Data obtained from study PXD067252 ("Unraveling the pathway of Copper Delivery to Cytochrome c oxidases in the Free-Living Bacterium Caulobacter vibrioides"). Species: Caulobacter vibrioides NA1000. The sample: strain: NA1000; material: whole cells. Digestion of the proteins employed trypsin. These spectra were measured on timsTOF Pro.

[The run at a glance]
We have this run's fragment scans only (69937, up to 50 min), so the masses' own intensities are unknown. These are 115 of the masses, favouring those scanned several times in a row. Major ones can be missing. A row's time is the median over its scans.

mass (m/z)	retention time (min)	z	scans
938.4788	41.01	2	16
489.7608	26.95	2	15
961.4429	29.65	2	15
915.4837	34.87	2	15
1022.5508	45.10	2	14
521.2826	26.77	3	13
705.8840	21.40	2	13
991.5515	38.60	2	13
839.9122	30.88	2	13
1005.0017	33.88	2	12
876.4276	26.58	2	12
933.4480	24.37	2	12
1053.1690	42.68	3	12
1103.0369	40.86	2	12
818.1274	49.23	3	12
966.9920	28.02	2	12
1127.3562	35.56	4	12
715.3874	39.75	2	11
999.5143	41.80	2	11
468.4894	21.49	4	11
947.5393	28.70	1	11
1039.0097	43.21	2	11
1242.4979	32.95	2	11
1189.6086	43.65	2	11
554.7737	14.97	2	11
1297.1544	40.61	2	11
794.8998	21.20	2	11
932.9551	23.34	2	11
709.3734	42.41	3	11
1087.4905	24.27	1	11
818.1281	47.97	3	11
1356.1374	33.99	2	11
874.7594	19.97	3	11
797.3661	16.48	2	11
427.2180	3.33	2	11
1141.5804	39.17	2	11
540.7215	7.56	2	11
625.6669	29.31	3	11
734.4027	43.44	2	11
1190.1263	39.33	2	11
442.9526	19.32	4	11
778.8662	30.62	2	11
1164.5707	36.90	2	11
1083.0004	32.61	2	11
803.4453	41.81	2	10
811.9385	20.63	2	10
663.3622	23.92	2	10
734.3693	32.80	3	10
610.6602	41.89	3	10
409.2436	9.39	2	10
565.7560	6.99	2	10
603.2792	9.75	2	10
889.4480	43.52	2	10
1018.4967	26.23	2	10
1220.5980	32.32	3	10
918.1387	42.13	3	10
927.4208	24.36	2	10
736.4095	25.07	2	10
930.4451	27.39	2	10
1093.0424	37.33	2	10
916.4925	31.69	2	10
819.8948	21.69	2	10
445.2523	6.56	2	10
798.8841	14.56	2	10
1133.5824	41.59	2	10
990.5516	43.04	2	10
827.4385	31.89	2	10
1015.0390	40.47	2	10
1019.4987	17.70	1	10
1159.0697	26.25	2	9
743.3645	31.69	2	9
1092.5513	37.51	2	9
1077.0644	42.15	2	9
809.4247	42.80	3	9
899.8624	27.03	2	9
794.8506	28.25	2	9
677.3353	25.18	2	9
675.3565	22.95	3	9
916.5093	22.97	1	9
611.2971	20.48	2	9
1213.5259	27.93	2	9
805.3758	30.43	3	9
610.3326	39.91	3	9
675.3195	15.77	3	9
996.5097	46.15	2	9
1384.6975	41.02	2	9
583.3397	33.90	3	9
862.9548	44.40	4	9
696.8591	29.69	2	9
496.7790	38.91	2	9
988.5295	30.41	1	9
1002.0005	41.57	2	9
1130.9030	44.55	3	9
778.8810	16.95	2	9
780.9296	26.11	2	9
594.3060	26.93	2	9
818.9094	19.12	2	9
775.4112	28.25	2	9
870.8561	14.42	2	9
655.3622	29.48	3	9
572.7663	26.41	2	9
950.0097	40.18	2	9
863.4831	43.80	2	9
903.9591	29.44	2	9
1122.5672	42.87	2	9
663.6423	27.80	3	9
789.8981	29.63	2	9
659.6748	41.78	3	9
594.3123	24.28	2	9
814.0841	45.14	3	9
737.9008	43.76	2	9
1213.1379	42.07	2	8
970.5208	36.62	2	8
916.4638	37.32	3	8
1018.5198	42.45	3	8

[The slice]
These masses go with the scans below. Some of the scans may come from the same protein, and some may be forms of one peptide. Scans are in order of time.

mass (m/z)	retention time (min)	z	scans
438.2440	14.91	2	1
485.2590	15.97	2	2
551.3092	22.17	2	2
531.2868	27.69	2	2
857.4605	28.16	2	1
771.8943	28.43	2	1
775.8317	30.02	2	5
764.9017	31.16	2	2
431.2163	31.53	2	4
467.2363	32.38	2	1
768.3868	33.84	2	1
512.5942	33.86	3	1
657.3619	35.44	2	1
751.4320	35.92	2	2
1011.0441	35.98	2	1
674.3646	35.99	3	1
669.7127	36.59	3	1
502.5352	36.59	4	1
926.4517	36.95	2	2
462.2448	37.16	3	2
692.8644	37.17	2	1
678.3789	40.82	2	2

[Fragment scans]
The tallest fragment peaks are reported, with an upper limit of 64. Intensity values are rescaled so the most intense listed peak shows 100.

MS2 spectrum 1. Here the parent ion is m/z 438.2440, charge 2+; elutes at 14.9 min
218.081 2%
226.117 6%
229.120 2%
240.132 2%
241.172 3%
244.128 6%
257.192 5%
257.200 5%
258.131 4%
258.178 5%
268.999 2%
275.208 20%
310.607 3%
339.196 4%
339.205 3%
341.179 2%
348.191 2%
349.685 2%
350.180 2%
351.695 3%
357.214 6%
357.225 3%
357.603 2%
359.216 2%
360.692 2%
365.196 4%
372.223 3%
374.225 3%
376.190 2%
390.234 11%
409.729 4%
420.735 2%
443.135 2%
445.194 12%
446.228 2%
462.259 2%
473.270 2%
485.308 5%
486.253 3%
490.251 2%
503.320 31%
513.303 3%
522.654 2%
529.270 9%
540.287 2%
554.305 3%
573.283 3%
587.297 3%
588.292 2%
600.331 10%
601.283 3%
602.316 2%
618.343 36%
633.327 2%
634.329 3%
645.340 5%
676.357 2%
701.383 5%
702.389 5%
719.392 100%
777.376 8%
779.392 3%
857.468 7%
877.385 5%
Putative IDs:
1. GVTDLDKK 99%
Labelled peaks: [(229.120, "int. DL"), (240.132, "b3-H2O"), (244.128, "int. DK"), (258.178, "y2-NH3"), (275.208, "y2"), (357.214, "int. LDK"), (365.196, "b7++"), (372.223, "y3-H2O"), (390.234, "y3"), (409.729, "y7++"), (445.194, "int. TDLD"), (485.308, "y4-H2O"), (486.253, "b5"), (503.320, "y4"), (573.283, "a6"), (600.331, "y5-H2O"), (601.283, "b6"), (618.343, "y5"), (701.383, "y6-H2O"), (719.392, "y6")]

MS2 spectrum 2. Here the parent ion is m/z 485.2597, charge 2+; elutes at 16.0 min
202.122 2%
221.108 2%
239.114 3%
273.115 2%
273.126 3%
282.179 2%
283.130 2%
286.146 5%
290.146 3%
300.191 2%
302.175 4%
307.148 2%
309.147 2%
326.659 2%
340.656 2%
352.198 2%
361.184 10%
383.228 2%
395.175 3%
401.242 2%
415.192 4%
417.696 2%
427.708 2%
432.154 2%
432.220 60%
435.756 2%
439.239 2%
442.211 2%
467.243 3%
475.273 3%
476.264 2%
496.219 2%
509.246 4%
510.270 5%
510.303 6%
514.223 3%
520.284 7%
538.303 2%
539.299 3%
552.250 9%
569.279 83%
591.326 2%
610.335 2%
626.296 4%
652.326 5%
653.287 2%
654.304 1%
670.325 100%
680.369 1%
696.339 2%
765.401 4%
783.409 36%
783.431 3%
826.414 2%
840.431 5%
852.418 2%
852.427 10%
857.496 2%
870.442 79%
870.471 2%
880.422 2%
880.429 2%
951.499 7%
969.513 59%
Putative IDs:
1. VSLTHAADR 99%
Labelled peaks: [(239.114, "int. TH"), (273.115, "y2-NH3"), (282.179, "b3-H2O"), (290.146, "y2"), (300.191, "b3"), (326.659, "y6-H2O++"), (352.198, "int. LTH"), (361.184, "y3"), (383.228, "b4-H2O"), (401.242, "b4"), (415.192, "y4-NH3"), (432.220, "y4"), (510.303, "a5"), (520.284, "b5-H2O"), (538.303, "b5"), (552.250, "y5-NH3"), (569.279, "y5"), (591.326, "b6-H2O"), (670.325, "y6"), (680.369, "b7"), (765.401, "y7-H2O"), (783.409, "y7"), (852.427, "y8-H2O"), (870.442, "y8"), (969.513, "parent")]

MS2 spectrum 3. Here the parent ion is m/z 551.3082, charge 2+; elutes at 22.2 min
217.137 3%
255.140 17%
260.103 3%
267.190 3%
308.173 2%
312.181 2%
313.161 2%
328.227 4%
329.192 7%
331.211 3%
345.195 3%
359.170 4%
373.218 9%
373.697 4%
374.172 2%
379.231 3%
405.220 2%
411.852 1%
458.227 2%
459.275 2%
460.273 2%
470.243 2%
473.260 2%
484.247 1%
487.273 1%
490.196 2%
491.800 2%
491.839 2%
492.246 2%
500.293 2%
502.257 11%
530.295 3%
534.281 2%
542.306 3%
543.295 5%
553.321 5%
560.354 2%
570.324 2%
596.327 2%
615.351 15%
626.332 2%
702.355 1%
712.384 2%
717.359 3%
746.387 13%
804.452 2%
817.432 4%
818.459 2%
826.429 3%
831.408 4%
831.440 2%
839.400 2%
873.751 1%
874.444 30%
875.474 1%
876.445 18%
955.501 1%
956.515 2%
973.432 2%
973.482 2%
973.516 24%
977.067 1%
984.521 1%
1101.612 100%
Putative IDs:
1. KVGAMIETPR 99%
Labelled peaks: [(308.173, "y5++"), (373.218, "y3"), (373.697, "y6++"), (374.172, "int. MIE"), (459.275, "a5"), (470.243, "b5-NH3"), (484.247, "y4-H2O"), (487.273, "b5"), (502.257, "y4"), (542.306, "parent-H2O++"), (615.351, "y5"), (712.384, "b7-NH3"), (746.387, "y6"), (817.432, "y7"), (874.444, "y8"), (955.501, "y9-H2O"), (973.516, "y9"), (1101.612, "parent")]

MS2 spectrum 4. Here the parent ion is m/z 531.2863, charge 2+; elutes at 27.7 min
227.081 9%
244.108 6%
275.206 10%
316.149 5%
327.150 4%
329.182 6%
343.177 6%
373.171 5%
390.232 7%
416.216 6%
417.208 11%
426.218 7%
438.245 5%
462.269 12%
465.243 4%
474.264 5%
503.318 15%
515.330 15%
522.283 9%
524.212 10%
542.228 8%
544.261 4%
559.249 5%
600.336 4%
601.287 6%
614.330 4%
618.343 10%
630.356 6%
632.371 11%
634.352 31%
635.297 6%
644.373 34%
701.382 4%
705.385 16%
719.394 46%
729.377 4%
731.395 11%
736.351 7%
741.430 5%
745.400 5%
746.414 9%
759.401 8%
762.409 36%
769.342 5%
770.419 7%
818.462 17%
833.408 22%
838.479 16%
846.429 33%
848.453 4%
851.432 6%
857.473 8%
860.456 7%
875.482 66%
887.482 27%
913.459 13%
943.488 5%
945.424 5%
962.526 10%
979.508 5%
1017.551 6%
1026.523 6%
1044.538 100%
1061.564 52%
Compared with scan 1, the neutral mass is about 186.08 Da heavier. Recurring here: scan 1's y2, y3, y4, y5 and y6.
Putative IDs:
1. WGVTDLDKK 99%
Labelled peaks: [(244.108, "b2"), (275.206, "y2"), (316.149, "int. VTD"), (343.177, "b3"), (373.171, "int. GVTD"), (390.232, "y3"), (426.218, "b4-H2O"), (438.245, "y8++"), (503.318, "y4"), (522.283, "parent-H2O++"), (559.249, "b5"), (600.336, "y5-H2O"), (618.343, "y5"), (701.382, "y6-H2O"), (719.394, "y6"), (769.342, "b7-H2O"), (818.462, "y7"), (857.473, "y8-H2O"), (875.482, "y8"), (1061.564, "parent")]
Probable second peptide in the scan: TLSDGIAEVR (2+), giving y4 474.264, y6 644.373, y7 759.401, y8 846.429

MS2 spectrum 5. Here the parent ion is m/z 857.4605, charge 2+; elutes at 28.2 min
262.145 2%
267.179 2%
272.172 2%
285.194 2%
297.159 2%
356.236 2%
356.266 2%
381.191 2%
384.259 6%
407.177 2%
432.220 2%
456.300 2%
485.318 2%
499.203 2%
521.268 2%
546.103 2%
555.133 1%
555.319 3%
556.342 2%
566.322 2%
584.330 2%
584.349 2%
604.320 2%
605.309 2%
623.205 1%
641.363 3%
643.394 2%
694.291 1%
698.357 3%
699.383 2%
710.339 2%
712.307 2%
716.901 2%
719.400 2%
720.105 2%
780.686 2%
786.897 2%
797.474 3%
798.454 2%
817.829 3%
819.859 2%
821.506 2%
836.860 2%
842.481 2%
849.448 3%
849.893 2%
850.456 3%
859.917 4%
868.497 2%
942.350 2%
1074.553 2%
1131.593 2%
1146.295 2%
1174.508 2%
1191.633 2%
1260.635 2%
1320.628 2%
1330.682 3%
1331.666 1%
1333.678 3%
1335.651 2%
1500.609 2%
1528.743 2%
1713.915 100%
Putative IDs:
1. GKVVAEGGVAELTAGEAR 90%
Labelled peaks: [(267.179, "b3-H2O"), (285.194, "b3"), (356.266, "a4"), (384.259, "b4"), (432.220, "y4"), (566.322, "b6-H2O"), (584.349, "b6"), (604.320, "y6"), (641.363, "b7"), (699.383, "y7-H2O"), (868.497, "b10"), (1330.682, "y14"), (1713.915, "parent")]

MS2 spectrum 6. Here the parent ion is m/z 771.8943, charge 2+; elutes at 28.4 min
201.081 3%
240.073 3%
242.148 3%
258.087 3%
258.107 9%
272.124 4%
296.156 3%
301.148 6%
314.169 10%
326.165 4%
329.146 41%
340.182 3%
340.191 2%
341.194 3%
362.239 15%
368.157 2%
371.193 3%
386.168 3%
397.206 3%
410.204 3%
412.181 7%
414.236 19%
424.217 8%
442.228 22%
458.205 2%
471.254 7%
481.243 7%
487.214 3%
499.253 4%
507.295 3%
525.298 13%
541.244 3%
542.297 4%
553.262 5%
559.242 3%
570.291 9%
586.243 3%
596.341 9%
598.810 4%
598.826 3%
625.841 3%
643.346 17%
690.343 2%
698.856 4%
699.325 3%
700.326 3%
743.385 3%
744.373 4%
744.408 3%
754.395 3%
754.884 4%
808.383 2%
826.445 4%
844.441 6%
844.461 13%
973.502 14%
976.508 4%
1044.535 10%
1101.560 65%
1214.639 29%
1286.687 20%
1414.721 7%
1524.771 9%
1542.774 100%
Putative IDs:
1. GAEALGAETFAYSKK 99%
Labelled peaks: [(242.148, "int. ALG"), (258.107, "b3"), (272.124, "int. AEA"), (314.169, "int. EAL"), (329.146, "b4"), (362.239, "y3"), (371.193, "int. EALG"), (414.236, "a5"), (424.217, "b5-H2O"), (442.228, "b5"), (471.254, "a6"), (481.243, "b6-H2O"), (499.253, "b6"), (507.295, "y4-H2O"), (525.298, "y4"), (542.297, "a7"), (570.291, "b7"), (596.341, "y5"), (598.826, "y11-H2O++"), (643.346, "y12++"), (698.856, "y13-H2O++"), (699.325, "b8"), (743.385, "y14++"), (826.445, "y7-H2O"), (844.461, "y7"), (973.502, "y8"), (1044.535, "y9"), (1101.560, "y10"), (1214.639, "y11"), (1414.721, "y13"), (1542.774, "parent")]

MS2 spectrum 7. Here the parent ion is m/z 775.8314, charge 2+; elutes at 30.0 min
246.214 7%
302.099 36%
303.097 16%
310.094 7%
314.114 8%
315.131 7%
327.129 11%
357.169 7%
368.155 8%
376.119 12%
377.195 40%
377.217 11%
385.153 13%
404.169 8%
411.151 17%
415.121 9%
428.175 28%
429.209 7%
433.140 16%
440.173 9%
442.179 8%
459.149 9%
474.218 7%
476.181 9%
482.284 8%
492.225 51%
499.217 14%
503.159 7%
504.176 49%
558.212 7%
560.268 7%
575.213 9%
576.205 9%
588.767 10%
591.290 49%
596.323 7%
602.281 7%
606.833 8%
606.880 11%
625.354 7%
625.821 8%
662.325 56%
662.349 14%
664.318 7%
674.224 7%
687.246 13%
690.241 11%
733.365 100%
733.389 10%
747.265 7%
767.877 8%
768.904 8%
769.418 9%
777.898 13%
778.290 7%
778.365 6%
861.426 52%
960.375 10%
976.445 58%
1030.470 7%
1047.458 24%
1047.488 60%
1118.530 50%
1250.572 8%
Putative IDs:
1. GDEMAADQAAVDAMR 99%
Labelled peaks: [(302.099, "b3"), (315.131, "int. ADQ"), (376.119, "int. DEM"), (377.195, "y3"), (415.121, "b4-H2O"), (433.140, "b4"), (474.218, "y4-H2O"), (476.181, "a5"), (492.225, "y4"), (504.176, "b5"), (575.213, "b6"), (591.290, "y5"), (662.325, "y6"), (690.241, "b7"), (733.365, "y7"), (861.426, "y8"), (960.375, "b10"), (976.445, "y9"), (1030.470, "y10-NH3"), (1047.488, "y10"), (1118.530, "y11")]

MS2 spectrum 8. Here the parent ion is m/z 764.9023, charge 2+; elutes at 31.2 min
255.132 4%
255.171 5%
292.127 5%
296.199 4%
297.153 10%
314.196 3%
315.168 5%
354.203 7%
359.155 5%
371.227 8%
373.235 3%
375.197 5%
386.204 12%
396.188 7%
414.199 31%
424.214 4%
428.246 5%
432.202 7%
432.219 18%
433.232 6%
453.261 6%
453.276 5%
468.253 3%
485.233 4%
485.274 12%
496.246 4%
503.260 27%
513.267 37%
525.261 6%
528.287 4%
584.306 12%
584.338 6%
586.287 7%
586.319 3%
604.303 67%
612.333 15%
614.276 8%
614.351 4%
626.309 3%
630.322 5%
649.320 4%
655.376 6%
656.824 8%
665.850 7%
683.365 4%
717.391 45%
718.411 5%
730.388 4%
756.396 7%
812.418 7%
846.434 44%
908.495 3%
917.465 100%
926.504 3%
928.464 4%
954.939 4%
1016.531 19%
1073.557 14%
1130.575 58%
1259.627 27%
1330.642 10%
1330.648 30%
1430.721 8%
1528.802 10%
Putative IDs:
1. VVAEGGVAELTAGEAR 99%
Labelled peaks: [(359.155, "int. TAGE"), (375.197, "y3"), (432.219, "y4"), (485.274, "a6"), (503.260, "y5"), (513.267, "b6"), (528.287, "y11-H2O++"), (584.338, "a7"), (586.287, "y6-H2O"), (604.303, "y6"), (612.333, "b7"), (630.322, "y13++"), (655.376, "a8"), (656.824, "y14-H2O++"), (683.365, "b8"), (717.391, "y7"), (756.396, "parent-NH3++"), (812.418, "b9"), (846.434, "y8"), (917.465, "y9"), (1016.531, "y10"), (1073.557, "y11"), (1130.575, "y12"), (1259.627, "y13"), (1330.648, "y14"), (1528.802, "parent")]

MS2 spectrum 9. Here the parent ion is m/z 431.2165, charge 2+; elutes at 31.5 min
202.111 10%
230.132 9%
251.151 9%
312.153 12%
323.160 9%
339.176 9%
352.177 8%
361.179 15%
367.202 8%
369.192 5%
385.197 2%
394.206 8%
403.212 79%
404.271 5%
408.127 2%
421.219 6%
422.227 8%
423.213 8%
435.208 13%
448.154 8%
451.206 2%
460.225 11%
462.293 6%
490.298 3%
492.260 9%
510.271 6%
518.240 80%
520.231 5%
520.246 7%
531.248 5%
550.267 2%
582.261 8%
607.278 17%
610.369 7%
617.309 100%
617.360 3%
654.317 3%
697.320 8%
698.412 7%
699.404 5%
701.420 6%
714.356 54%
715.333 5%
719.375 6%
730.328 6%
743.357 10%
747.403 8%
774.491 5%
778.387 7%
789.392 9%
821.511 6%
Putative IDs:
1. FPVDMPR 98%
Labelled peaks: [(312.153, "int. PVD"), (403.212, "y3"), (518.240, "y4"), (617.309, "y5"), (697.320, "y6-NH3"), (714.356, "y6")]

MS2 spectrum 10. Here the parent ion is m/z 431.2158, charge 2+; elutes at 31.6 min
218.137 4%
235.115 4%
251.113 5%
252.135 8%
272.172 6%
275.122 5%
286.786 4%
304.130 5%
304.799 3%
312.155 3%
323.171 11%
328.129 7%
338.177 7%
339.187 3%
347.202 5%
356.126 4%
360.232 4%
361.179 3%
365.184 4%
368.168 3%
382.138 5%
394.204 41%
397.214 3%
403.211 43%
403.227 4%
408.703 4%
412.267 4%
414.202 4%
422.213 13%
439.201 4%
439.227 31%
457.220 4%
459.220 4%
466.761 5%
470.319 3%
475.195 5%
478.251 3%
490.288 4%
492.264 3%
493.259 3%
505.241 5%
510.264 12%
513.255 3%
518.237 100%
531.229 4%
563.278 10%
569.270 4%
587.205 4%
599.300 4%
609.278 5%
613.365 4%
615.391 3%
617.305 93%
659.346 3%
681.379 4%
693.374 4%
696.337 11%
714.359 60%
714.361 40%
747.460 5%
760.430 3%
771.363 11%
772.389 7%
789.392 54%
Same precursor as scan 9 and at about the same time. Recurring here: that scan's y3, y4, y5 and y6.
Putative IDs:
1. FPVDMPR 99%
Labelled peaks: [(251.113, "y4-NH3++"), (272.172, "y2"), (312.155, "int. PVD"), (403.211, "y3"), (422.213, "parent-H2O++"), (459.220, "b4"), (518.237, "y4"), (599.300, "y5-H2O"), (617.305, "y5"), (696.337, "y6-H2O"), (714.361, "y6")]

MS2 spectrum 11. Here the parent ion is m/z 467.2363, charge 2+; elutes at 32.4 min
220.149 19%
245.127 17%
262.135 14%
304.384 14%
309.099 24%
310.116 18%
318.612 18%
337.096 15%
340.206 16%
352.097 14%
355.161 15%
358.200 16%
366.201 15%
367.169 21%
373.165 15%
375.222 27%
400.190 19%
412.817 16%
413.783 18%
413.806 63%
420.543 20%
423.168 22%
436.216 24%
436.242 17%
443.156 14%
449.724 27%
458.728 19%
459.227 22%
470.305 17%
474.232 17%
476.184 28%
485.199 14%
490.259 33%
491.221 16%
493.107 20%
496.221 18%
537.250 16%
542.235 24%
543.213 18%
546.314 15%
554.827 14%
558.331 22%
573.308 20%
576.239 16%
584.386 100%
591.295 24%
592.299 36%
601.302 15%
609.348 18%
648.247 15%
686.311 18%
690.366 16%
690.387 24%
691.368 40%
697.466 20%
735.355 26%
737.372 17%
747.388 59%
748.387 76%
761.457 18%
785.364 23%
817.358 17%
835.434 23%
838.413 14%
Compared with scan 4, this peptide measures about 128.10 Da lighter. Shifted by that mass: that scan's y3 to 262.135 (y2 here), y4 to 375.222 (y3 here), y6 to 591.295 (y5 here), y7 to 690.366 (y6 here), y8 to 747.388 (y7 here).
Putative IDs:
1. WGVTDLDK 90%
Labelled peaks: [(262.135, "y2"), (358.200, "y3-NH3"), (375.222, "y3"), (458.728, "parent-NH3++"), (459.227, "parent-NH3++ isotope"), (490.259, "y4"), (591.295, "y5"), (690.366, "y6"), (747.388, "y7")]

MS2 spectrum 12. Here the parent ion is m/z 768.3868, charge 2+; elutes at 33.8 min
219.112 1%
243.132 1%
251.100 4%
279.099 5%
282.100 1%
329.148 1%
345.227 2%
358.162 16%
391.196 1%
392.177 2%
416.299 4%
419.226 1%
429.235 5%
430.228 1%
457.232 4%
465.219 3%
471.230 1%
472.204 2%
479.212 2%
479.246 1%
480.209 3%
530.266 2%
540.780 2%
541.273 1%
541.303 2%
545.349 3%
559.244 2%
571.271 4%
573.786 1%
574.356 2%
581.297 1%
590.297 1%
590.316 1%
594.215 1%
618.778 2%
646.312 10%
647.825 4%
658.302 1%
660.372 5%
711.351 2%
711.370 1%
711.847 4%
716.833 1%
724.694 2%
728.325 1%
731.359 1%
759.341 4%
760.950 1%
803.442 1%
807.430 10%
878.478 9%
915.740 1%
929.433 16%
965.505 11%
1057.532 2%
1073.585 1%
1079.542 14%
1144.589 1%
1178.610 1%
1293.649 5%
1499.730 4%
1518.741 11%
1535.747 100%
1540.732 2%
Putative IDs:
1. LEDVNSAFDELKR 99%
Labelled peaks: [(243.132, "b2"), (329.148, "int. DVN"), (358.162, "b3"), (416.299, "y3"), (429.235, "a4"), (457.232, "b4"), (545.349, "y4"), (571.271, "b5"), (581.297, "y10-NH3++"), (658.302, "b6"), (660.372, "y5"), (711.847, "y12++"), (807.430, "y6"), (878.478, "y7"), (965.505, "y8"), (1079.542, "y9"), (1178.610, "y10"), (1293.649, "y11")]

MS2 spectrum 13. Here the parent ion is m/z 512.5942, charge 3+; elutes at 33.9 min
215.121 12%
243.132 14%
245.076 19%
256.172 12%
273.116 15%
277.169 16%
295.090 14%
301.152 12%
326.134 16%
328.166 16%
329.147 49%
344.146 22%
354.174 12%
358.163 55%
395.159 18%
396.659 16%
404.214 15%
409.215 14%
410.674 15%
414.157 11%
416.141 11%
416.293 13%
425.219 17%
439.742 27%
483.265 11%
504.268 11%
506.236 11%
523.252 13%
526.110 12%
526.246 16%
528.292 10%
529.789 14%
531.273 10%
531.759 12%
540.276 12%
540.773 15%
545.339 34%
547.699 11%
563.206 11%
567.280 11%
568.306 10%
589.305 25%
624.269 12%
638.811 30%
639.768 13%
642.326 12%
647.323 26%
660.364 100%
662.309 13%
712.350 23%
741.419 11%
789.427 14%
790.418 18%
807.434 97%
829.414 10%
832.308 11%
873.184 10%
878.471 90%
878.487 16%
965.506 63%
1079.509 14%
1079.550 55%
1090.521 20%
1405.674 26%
The same neutral mass as scan 12, in a different charge state and at about the same time. The peaks in common include that scan's b3, y3, y4, y5, y6, y7, y8 and y9.
Putative IDs:
1. LEDVNSAFDELKR 99%
Labelled peaks: [(243.132, "b2"), (245.076, "int. ED"), (273.116, "int. NSA"), (301.152, "int. VNS"), (326.134, "int. EDV-H2O"), (329.147, "int. DVN"), (344.146, "int. EDV"), (358.163, "b3"), (404.214, "y6++"), (416.293, "y3"), (439.742, "y7++"), (483.265, "y8++"), (531.273, "y9-H2O++"), (531.759, "y9-NH3++"), (540.276, "y9++"), (540.773, "y9++ isotope"), (545.339, "y4"), (638.811, "y11-NH3++"), (647.323, "y11++"), (660.364, "y5"), (789.427, "y6-H2O"), (790.418, "y6-NH3"), (807.434, "y6"), (878.471, "y7"), (965.506, "y8"), (1079.550, "y9"), (1405.674, "y12-NH3")]

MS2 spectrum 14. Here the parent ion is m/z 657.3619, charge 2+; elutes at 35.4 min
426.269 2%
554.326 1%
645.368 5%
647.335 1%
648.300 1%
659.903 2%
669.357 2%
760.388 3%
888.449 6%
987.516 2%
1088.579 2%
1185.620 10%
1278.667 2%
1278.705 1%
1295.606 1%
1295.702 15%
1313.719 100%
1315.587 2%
Putative IDs: no reliable match

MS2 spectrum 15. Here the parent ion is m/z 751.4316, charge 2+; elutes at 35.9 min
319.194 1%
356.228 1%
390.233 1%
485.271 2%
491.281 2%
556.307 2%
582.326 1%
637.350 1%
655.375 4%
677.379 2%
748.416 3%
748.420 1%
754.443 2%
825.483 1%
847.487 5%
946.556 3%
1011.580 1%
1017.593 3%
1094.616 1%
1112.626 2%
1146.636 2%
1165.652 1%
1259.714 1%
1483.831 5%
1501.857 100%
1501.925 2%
Putative IDs:
1. KNLEAVVASVTAATK 99%
Labelled peaks: [(319.194, "y3"), (356.228, "b3"), (390.233, "y4"), (485.271, "b4"), (491.281, "y5"), (556.307, "b5"), (655.375, "b6"), (677.379, "y7"), (748.420, "y8"), (754.443, "b7"), (825.483, "b8"), (847.487, "y9"), (946.556, "y10"), (1011.580, "b10"), (1017.593, "y11"), (1094.616, "b11-H2O"), (1112.626, "b11"), (1146.636, "y12"), (1165.652, "b12-H2O"), (1259.714, "y13"), (1501.857, "parent")]

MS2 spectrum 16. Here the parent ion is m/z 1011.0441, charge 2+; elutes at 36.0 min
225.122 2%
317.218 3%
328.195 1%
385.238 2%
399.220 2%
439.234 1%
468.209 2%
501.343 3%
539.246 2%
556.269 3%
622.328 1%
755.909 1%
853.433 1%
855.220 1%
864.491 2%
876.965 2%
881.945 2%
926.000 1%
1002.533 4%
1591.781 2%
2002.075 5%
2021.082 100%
Putative IDs:
1. AVVELTGGGVHHSFEAIGLK 90%
Labelled peaks: [(317.218, "y3"), (399.220, "b4"), (501.343, "y5"), (864.491, "y8"), (926.000, "y18++"), (1002.533, "parent-NH3++"), (1591.781, "b16"), (2021.082, "parent")]

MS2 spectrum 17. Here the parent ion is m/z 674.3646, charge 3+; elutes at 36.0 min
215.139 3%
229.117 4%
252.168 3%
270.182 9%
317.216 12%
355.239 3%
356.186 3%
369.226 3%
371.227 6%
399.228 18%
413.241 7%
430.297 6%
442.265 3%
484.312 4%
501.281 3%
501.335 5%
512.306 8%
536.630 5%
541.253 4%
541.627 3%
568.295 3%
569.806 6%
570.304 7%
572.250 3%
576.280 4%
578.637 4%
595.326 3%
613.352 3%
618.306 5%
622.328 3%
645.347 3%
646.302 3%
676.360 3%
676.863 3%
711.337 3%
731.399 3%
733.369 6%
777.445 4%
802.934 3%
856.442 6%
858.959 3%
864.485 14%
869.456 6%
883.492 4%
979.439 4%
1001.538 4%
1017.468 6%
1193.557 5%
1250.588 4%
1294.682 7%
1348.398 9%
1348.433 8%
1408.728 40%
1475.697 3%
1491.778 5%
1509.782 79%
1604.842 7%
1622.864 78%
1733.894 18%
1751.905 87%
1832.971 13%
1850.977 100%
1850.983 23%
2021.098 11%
The same neutral mass as scan 16, at another charge and at about the same time. Shared peaks include scan 16's b4, y3, y5 and y8.
Putative IDs:
1. AVVELTGGGVHHSFEAIGLK 99%
Labelled peaks: [(215.139, "int. LT"), (229.117, "int. VE"), (252.168, "b3-H2O"), (270.182, "b3"), (317.216, "y3"), (371.227, "a4"), (399.228, "b4"), (430.297, "y4"), (484.312, "y5-NH3"), (501.281, "y9++"), (501.335, "y5"), (512.306, "b5"), (569.806, "y10++"), (570.304, "b12-H2O++"), (613.352, "b6"), (676.360, "y13++"), (676.863, "y13++ isotope"), (777.445, "y7"), (802.934, "y16-H2O++"), (864.485, "y8"), (883.492, "b10"), (1001.538, "y9"), (1294.682, "y12"), (1408.728, "y14"), (1491.778, "y15-H2O"), (1509.782, "y15"), (1604.842, "y16-H2O"), (1622.864, "y16"), (1733.894, "y17-H2O"), (1751.905, "y17"), (1832.971, "y18-H2O"), (1850.977, "y18")]

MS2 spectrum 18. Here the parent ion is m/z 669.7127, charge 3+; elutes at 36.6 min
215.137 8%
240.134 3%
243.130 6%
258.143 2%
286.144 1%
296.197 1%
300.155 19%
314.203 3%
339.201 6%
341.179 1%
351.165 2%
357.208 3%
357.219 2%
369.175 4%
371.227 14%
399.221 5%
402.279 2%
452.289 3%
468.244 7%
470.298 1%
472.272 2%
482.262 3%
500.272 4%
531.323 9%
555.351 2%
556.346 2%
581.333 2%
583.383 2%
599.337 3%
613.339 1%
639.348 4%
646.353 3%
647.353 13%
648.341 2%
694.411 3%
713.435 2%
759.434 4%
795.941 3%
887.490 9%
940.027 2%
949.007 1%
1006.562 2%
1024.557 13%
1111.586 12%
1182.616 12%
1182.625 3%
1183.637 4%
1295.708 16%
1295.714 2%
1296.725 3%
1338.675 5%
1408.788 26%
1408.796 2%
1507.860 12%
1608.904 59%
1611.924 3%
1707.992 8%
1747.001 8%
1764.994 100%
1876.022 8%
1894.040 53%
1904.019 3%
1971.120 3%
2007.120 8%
Putative IDs:
1. IEGVTVILASHQLDEVKR 99%
Labelled peaks: [(215.137, "a2"), (240.134, "int. GVT-H2O"), (243.130, "b2"), (258.143, "int. GVT"), (300.155, "b3"), (371.227, "a4"), (399.221, "b4"), (402.279, "y3"), (482.262, "b5-H2O"), (500.272, "b5"), (531.323, "y4"), (581.333, "b6-H2O"), (599.337, "b6"), (639.348, "y11-H2O++"), (646.353, "y5"), (694.411, "b7-H2O"), (759.434, "y6"), (795.941, "y14-H2O++"), (887.490, "y7"), (1024.557, "y8"), (1111.586, "y9"), (1182.625, "y10"), (1183.637, "y10 isotope"), (1295.708, "y11"), (1408.788, "y12"), (1507.860, "y13"), (1608.904, "y14"), (1707.992, "y15"), (1747.001, "y16-H2O"), (1764.994, "y16"), (1876.022, "y17-H2O"), (1894.040, "y17"), (2007.120, "parent")]

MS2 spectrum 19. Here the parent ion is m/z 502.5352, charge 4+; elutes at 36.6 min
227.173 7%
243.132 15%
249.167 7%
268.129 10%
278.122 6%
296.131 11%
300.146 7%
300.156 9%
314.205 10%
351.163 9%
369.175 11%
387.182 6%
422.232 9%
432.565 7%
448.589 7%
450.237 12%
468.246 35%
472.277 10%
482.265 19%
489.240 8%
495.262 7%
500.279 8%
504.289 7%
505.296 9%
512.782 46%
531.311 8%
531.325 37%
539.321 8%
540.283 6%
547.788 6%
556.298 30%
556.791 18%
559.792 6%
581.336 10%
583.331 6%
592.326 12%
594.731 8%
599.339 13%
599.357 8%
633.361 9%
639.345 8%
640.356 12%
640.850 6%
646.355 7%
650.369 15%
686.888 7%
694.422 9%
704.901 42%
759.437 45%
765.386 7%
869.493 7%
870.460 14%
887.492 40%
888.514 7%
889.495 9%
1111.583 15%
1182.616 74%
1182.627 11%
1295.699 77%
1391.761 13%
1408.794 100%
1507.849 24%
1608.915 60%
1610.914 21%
The same neutral mass as scan 18, at another charge and at about the same time. The peaks in common include that scan's y6, y7, y9, y10, y11, y12, y13 and y14.
Putative IDs:
1. IEGVTVILASHQLDEVKR 99%
Labelled peaks: [(243.132, "b2"), (300.156, "b3"), (432.565, "y11+++"), (472.277, "a5"), (482.265, "b5-H2O"), (500.279, "b5"), (512.782, "y8++"), (531.325, "y4"), (547.788, "y9-NH3++"), (556.298, "y9++"), (581.336, "b6-H2O"), (599.339, "b6"), (639.345, "y11-H2O++"), (646.355, "y5"), (694.422, "b7-H2O"), (704.901, "y12++"), (759.437, "y6"), (869.493, "y7-H2O"), (870.460, "y7-NH3"), (887.492, "y7"), (1111.583, "y9"), (1182.627, "y10"), (1295.699, "y11"), (1391.761, "y12-NH3"), (1408.794, "y12"), (1507.849, "y13"), (1608.915, "y14")]

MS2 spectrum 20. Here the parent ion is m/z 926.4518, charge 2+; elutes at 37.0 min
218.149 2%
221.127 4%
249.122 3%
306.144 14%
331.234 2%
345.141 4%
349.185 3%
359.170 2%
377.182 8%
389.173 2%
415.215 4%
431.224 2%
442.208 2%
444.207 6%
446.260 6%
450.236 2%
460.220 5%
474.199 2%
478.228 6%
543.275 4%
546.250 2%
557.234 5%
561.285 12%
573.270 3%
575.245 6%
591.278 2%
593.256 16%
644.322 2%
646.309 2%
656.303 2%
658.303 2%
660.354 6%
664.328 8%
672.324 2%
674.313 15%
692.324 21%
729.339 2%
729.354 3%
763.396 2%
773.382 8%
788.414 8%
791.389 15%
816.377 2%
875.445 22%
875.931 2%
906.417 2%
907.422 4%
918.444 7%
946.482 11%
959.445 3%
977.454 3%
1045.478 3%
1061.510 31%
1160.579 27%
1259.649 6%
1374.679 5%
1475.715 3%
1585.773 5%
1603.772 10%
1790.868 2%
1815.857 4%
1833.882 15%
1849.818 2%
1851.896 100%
Putative IDs:
1. TFGATDVVDASQVDDIAK 99%
Labelled peaks: [(218.149, "y2"), (221.127, "a2"), (249.122, "b2"), (306.144, "b3"), (331.234, "y3"), (345.141, "int. GATD"), (349.185, "a4"), (359.170, "b4-H2O"), (377.182, "b4"), (415.215, "int. TDVV"), (446.260, "y4"), (450.236, "a5"), (460.220, "b5-H2O"), (478.228, "b5"), (543.275, "y5-H2O"), (561.285, "y5"), (575.245, "b6-H2O"), (593.256, "b6"), (660.354, "y6"), (664.328, "a7"), (674.313, "b7-H2O"), (692.324, "b7"), (729.354, "y14-H2O++"), (763.396, "a8"), (773.382, "b8-H2O"), (788.414, "y7"), (791.389, "b8"), (875.445, "y8"), (875.931, "y17++"), (906.417, "b9"), (946.482, "y9"), (959.445, "b10-H2O"), (977.454, "b10"), (1061.510, "y10"), (1160.579, "y11"), (1259.649, "y12"), (1374.679, "y13"), (1475.715, "y14"), (1585.773, "y16-H2O"), (1603.772, "y16"), (1851.896, "parent")]

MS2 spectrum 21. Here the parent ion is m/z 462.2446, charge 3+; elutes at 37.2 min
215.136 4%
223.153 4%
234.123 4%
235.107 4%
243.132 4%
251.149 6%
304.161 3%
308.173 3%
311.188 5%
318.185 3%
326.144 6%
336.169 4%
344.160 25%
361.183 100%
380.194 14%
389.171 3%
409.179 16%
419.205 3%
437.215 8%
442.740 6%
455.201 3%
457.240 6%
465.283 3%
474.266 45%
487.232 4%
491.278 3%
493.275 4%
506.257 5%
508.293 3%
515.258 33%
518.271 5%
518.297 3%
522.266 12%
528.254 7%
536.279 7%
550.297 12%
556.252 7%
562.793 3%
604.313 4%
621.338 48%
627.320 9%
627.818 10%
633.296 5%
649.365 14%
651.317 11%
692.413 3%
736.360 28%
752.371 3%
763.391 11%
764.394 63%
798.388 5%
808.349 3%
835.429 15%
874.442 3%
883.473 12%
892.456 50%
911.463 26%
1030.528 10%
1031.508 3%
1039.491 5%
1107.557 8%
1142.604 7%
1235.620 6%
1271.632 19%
Putative IDs:
1. IELHGVDFLGER 99%
Labelled peaks: [(215.136, "a2"), (223.153, "int. LH-CO"), (243.132, "b2"), (251.149, "int. LH"), (304.161, "y2"), (308.173, "int. LHG"), (344.160, "y3-NH3"), (361.183, "y3"), (380.194, "int. ELH"), (409.179, "int. HGVD"), (437.215, "int. ELHG"), (457.240, "y4-NH3"), (465.283, "a4"), (474.266, "y4"), (493.275, "b4"), (506.257, "y9-H2O++"), (515.258, "y9++"), (550.297, "b5"), (562.793, "y10-H2O++"), (604.313, "y5-NH3"), (621.338, "y5"), (627.320, "y11-H2O++"), (627.818, "y11-H2O++ isotope"), (649.365, "b6"), (736.360, "y6"), (764.394, "b7"), (835.429, "y7"), (874.442, "y8-H2O"), (892.456, "y8"), (911.463, "b8"), (1142.604, "y10"), (1271.632, "y11")]

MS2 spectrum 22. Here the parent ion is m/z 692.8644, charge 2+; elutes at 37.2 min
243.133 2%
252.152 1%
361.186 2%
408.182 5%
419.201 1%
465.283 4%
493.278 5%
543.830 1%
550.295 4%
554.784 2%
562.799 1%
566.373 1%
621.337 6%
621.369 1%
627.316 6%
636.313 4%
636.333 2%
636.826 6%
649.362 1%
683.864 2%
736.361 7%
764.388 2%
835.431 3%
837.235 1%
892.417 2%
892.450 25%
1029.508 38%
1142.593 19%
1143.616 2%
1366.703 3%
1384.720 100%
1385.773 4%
Same neutral mass as scan 21, in a different charge state and at about the same time. Shared peaks include scan 21's b6, b7, y3, y5, y6, y7, y8 and y10.
Putative IDs:
1. IELHGVDFLGER 99%
Labelled peaks: [(243.133, "b2"), (361.186, "y3"), (465.283, "a4"), (493.278, "b4"), (550.295, "b5"), (562.799, "y10-H2O++"), (621.337, "y5"), (621.369, "a6"), (627.316, "y11-H2O++"), (636.313, "y11++"), (649.362, "b6"), (683.864, "parent-H2O++"), (736.361, "y6"), (764.388, "b7"), (835.431, "y7"), (892.450, "y8"), (1029.508, "y9"), (1142.593, "y10"), (1384.720, "parent")]

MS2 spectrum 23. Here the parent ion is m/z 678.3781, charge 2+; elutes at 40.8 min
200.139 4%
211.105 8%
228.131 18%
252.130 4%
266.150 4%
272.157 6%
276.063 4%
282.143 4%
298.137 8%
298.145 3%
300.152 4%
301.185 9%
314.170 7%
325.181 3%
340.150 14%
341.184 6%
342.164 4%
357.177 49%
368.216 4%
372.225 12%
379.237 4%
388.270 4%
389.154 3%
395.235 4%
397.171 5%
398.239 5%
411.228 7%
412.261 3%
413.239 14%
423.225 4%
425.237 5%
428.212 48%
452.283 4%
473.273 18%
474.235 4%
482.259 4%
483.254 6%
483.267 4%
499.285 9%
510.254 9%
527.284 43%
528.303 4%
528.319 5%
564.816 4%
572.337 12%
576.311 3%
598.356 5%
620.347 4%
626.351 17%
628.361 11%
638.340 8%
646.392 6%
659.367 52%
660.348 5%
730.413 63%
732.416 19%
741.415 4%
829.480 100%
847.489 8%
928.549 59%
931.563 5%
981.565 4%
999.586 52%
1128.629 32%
Putative IDs:
1. NLEAVVASVTAAT(-h2o)K 85%
Labelled peaks: [(200.139, "a2"), (211.105, "b2-NH3"), (228.131, "b2"), (301.185, "y3"), (314.170, "int. LEA"), (340.150, "b3-NH3"), (357.177, "b3"), (372.225, "y4"), (413.239, "int. LEAV"), (428.212, "b4"), (473.273, "y5"), (499.285, "a5"), (510.254, "b5-NH3"), (527.284, "b5"), (564.816, "y12++"), (572.337, "y6"), (598.356, "a6"), (626.351, "b6"), (659.367, "y7"), (730.413, "y8"), (829.480, "y9"), (928.549, "y10"), (981.565, "y11-H2O"), (999.586, "y11"), (1128.629, "y12")]

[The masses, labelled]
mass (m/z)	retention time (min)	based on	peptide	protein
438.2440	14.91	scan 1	GVTDLDKK	glpX
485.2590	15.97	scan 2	VSLTHAADR	ABC-type multidrug transport system, ATPase component (A0A0H3C936)
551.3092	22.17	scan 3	KVGAMIETPR	ABC-type multidrug transport system, ATPase component (A0A0H3C936)
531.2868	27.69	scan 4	WGVTDLDKK	glpX
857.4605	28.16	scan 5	GKVVAEGGVAELTAGEAR	ABC-type multidrug transport system, ATPase component (A0A0H3C936)
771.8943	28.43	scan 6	GAEALGAETFAYSKK	PHB granule-associated protein, phasin2 (A0A0H3CBK2)
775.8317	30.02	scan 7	GDEMAADQAAVDAMR	glpX
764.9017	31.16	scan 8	VVAEGGVAELTAGEAR	ABC-type multidrug transport system, ATPase component (A0A0H3C936)
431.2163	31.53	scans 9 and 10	FPVDMPR	NAD/mycothiol-dependent formaldehyde dehydrogenase (A0A0H3CBH0)
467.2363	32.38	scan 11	WGVTDLDK	glpX
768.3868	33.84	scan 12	LEDVNSAFDELKR	NAD/mycothiol-dependent formaldehyde dehydrogenase (A0A0H3CBH0)
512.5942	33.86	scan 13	LEDVNSAFDELKR	NAD/mycothiol-dependent formaldehyde dehydrogenase (A0A0H3CBH0)
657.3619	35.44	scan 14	unassigned	-
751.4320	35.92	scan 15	KNLEAVVASVTAATK	PHB granule-associated protein, phasin2 (A0A0H3CBK2)
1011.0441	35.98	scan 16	AVVELTGGGVHHSFEAIGLK	NAD/mycothiol-dependent formaldehyde dehydrogenase (A0A0H3CBH0)
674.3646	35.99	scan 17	AVVELTGGGVHHSFEAIGLK	NAD/mycothiol-dependent formaldehyde dehydrogenase (A0A0H3CBH0)
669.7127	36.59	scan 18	IEGVTVILASHQLDEVKR	ABC-type multidrug transport system, ATPase component (A0A0H3C936)
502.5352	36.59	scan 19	IEGVTVILASHQLDEVKR	ABC-type multidrug transport system, ATPase component (A0A0H3C936)
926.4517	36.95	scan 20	TFGATDVVDASQVDDIAK	NAD/mycothiol-dependent formaldehyde dehydrogenase (A0A0H3CBH0)
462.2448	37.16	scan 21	IELHGVDFLGER	NAD/mycothiol-dependent formaldehyde dehydrogenase (A0A0H3CBH0)
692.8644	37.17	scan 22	IELHGVDFLGER	NAD/mycothiol-dependent formaldehyde dehydrogenase (A0A0H3CBH0)
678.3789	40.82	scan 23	NLEAVVASVTAAT(-h2o)K	PHB granule-associated protein, phasin2 (A0A0H3CBK2)

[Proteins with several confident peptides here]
- Scans 1, 4, 7 and 11: 4 peptides of Fructose-1,6-bisphosphatase (glpX, A0A0H3C840). These scans cover residues 32-46 and 252-260 of its 317 residues.
- Scans 2, 3, 5, 8, 18 and 19: 5 peptides of ABC-type multidrug transport system, ATPase component (CCNA_01335, A0A0H3C936). These scans cover residues 76-85, 117-125, 178-195 and 206-223 of its 305 residues.
- Scans 6, 15 and 23: 3 peptides of PHB granule-associated protein, phasin2 (CCNA_02242, A0A0H3CBK2). These scans cover residues 42-71 of its 144 residues.
- Scans 9, 10, 12, 13, 16, 17, 20, 21 and 22: 5 peptides of NAD/mycothiol-dependent formaldehyde dehydrogenase (CCNA_03124, A0A0H3CBH0). These scans cover residues 227-264, 292-303, 315-321 and 343-355 of its 366 residues.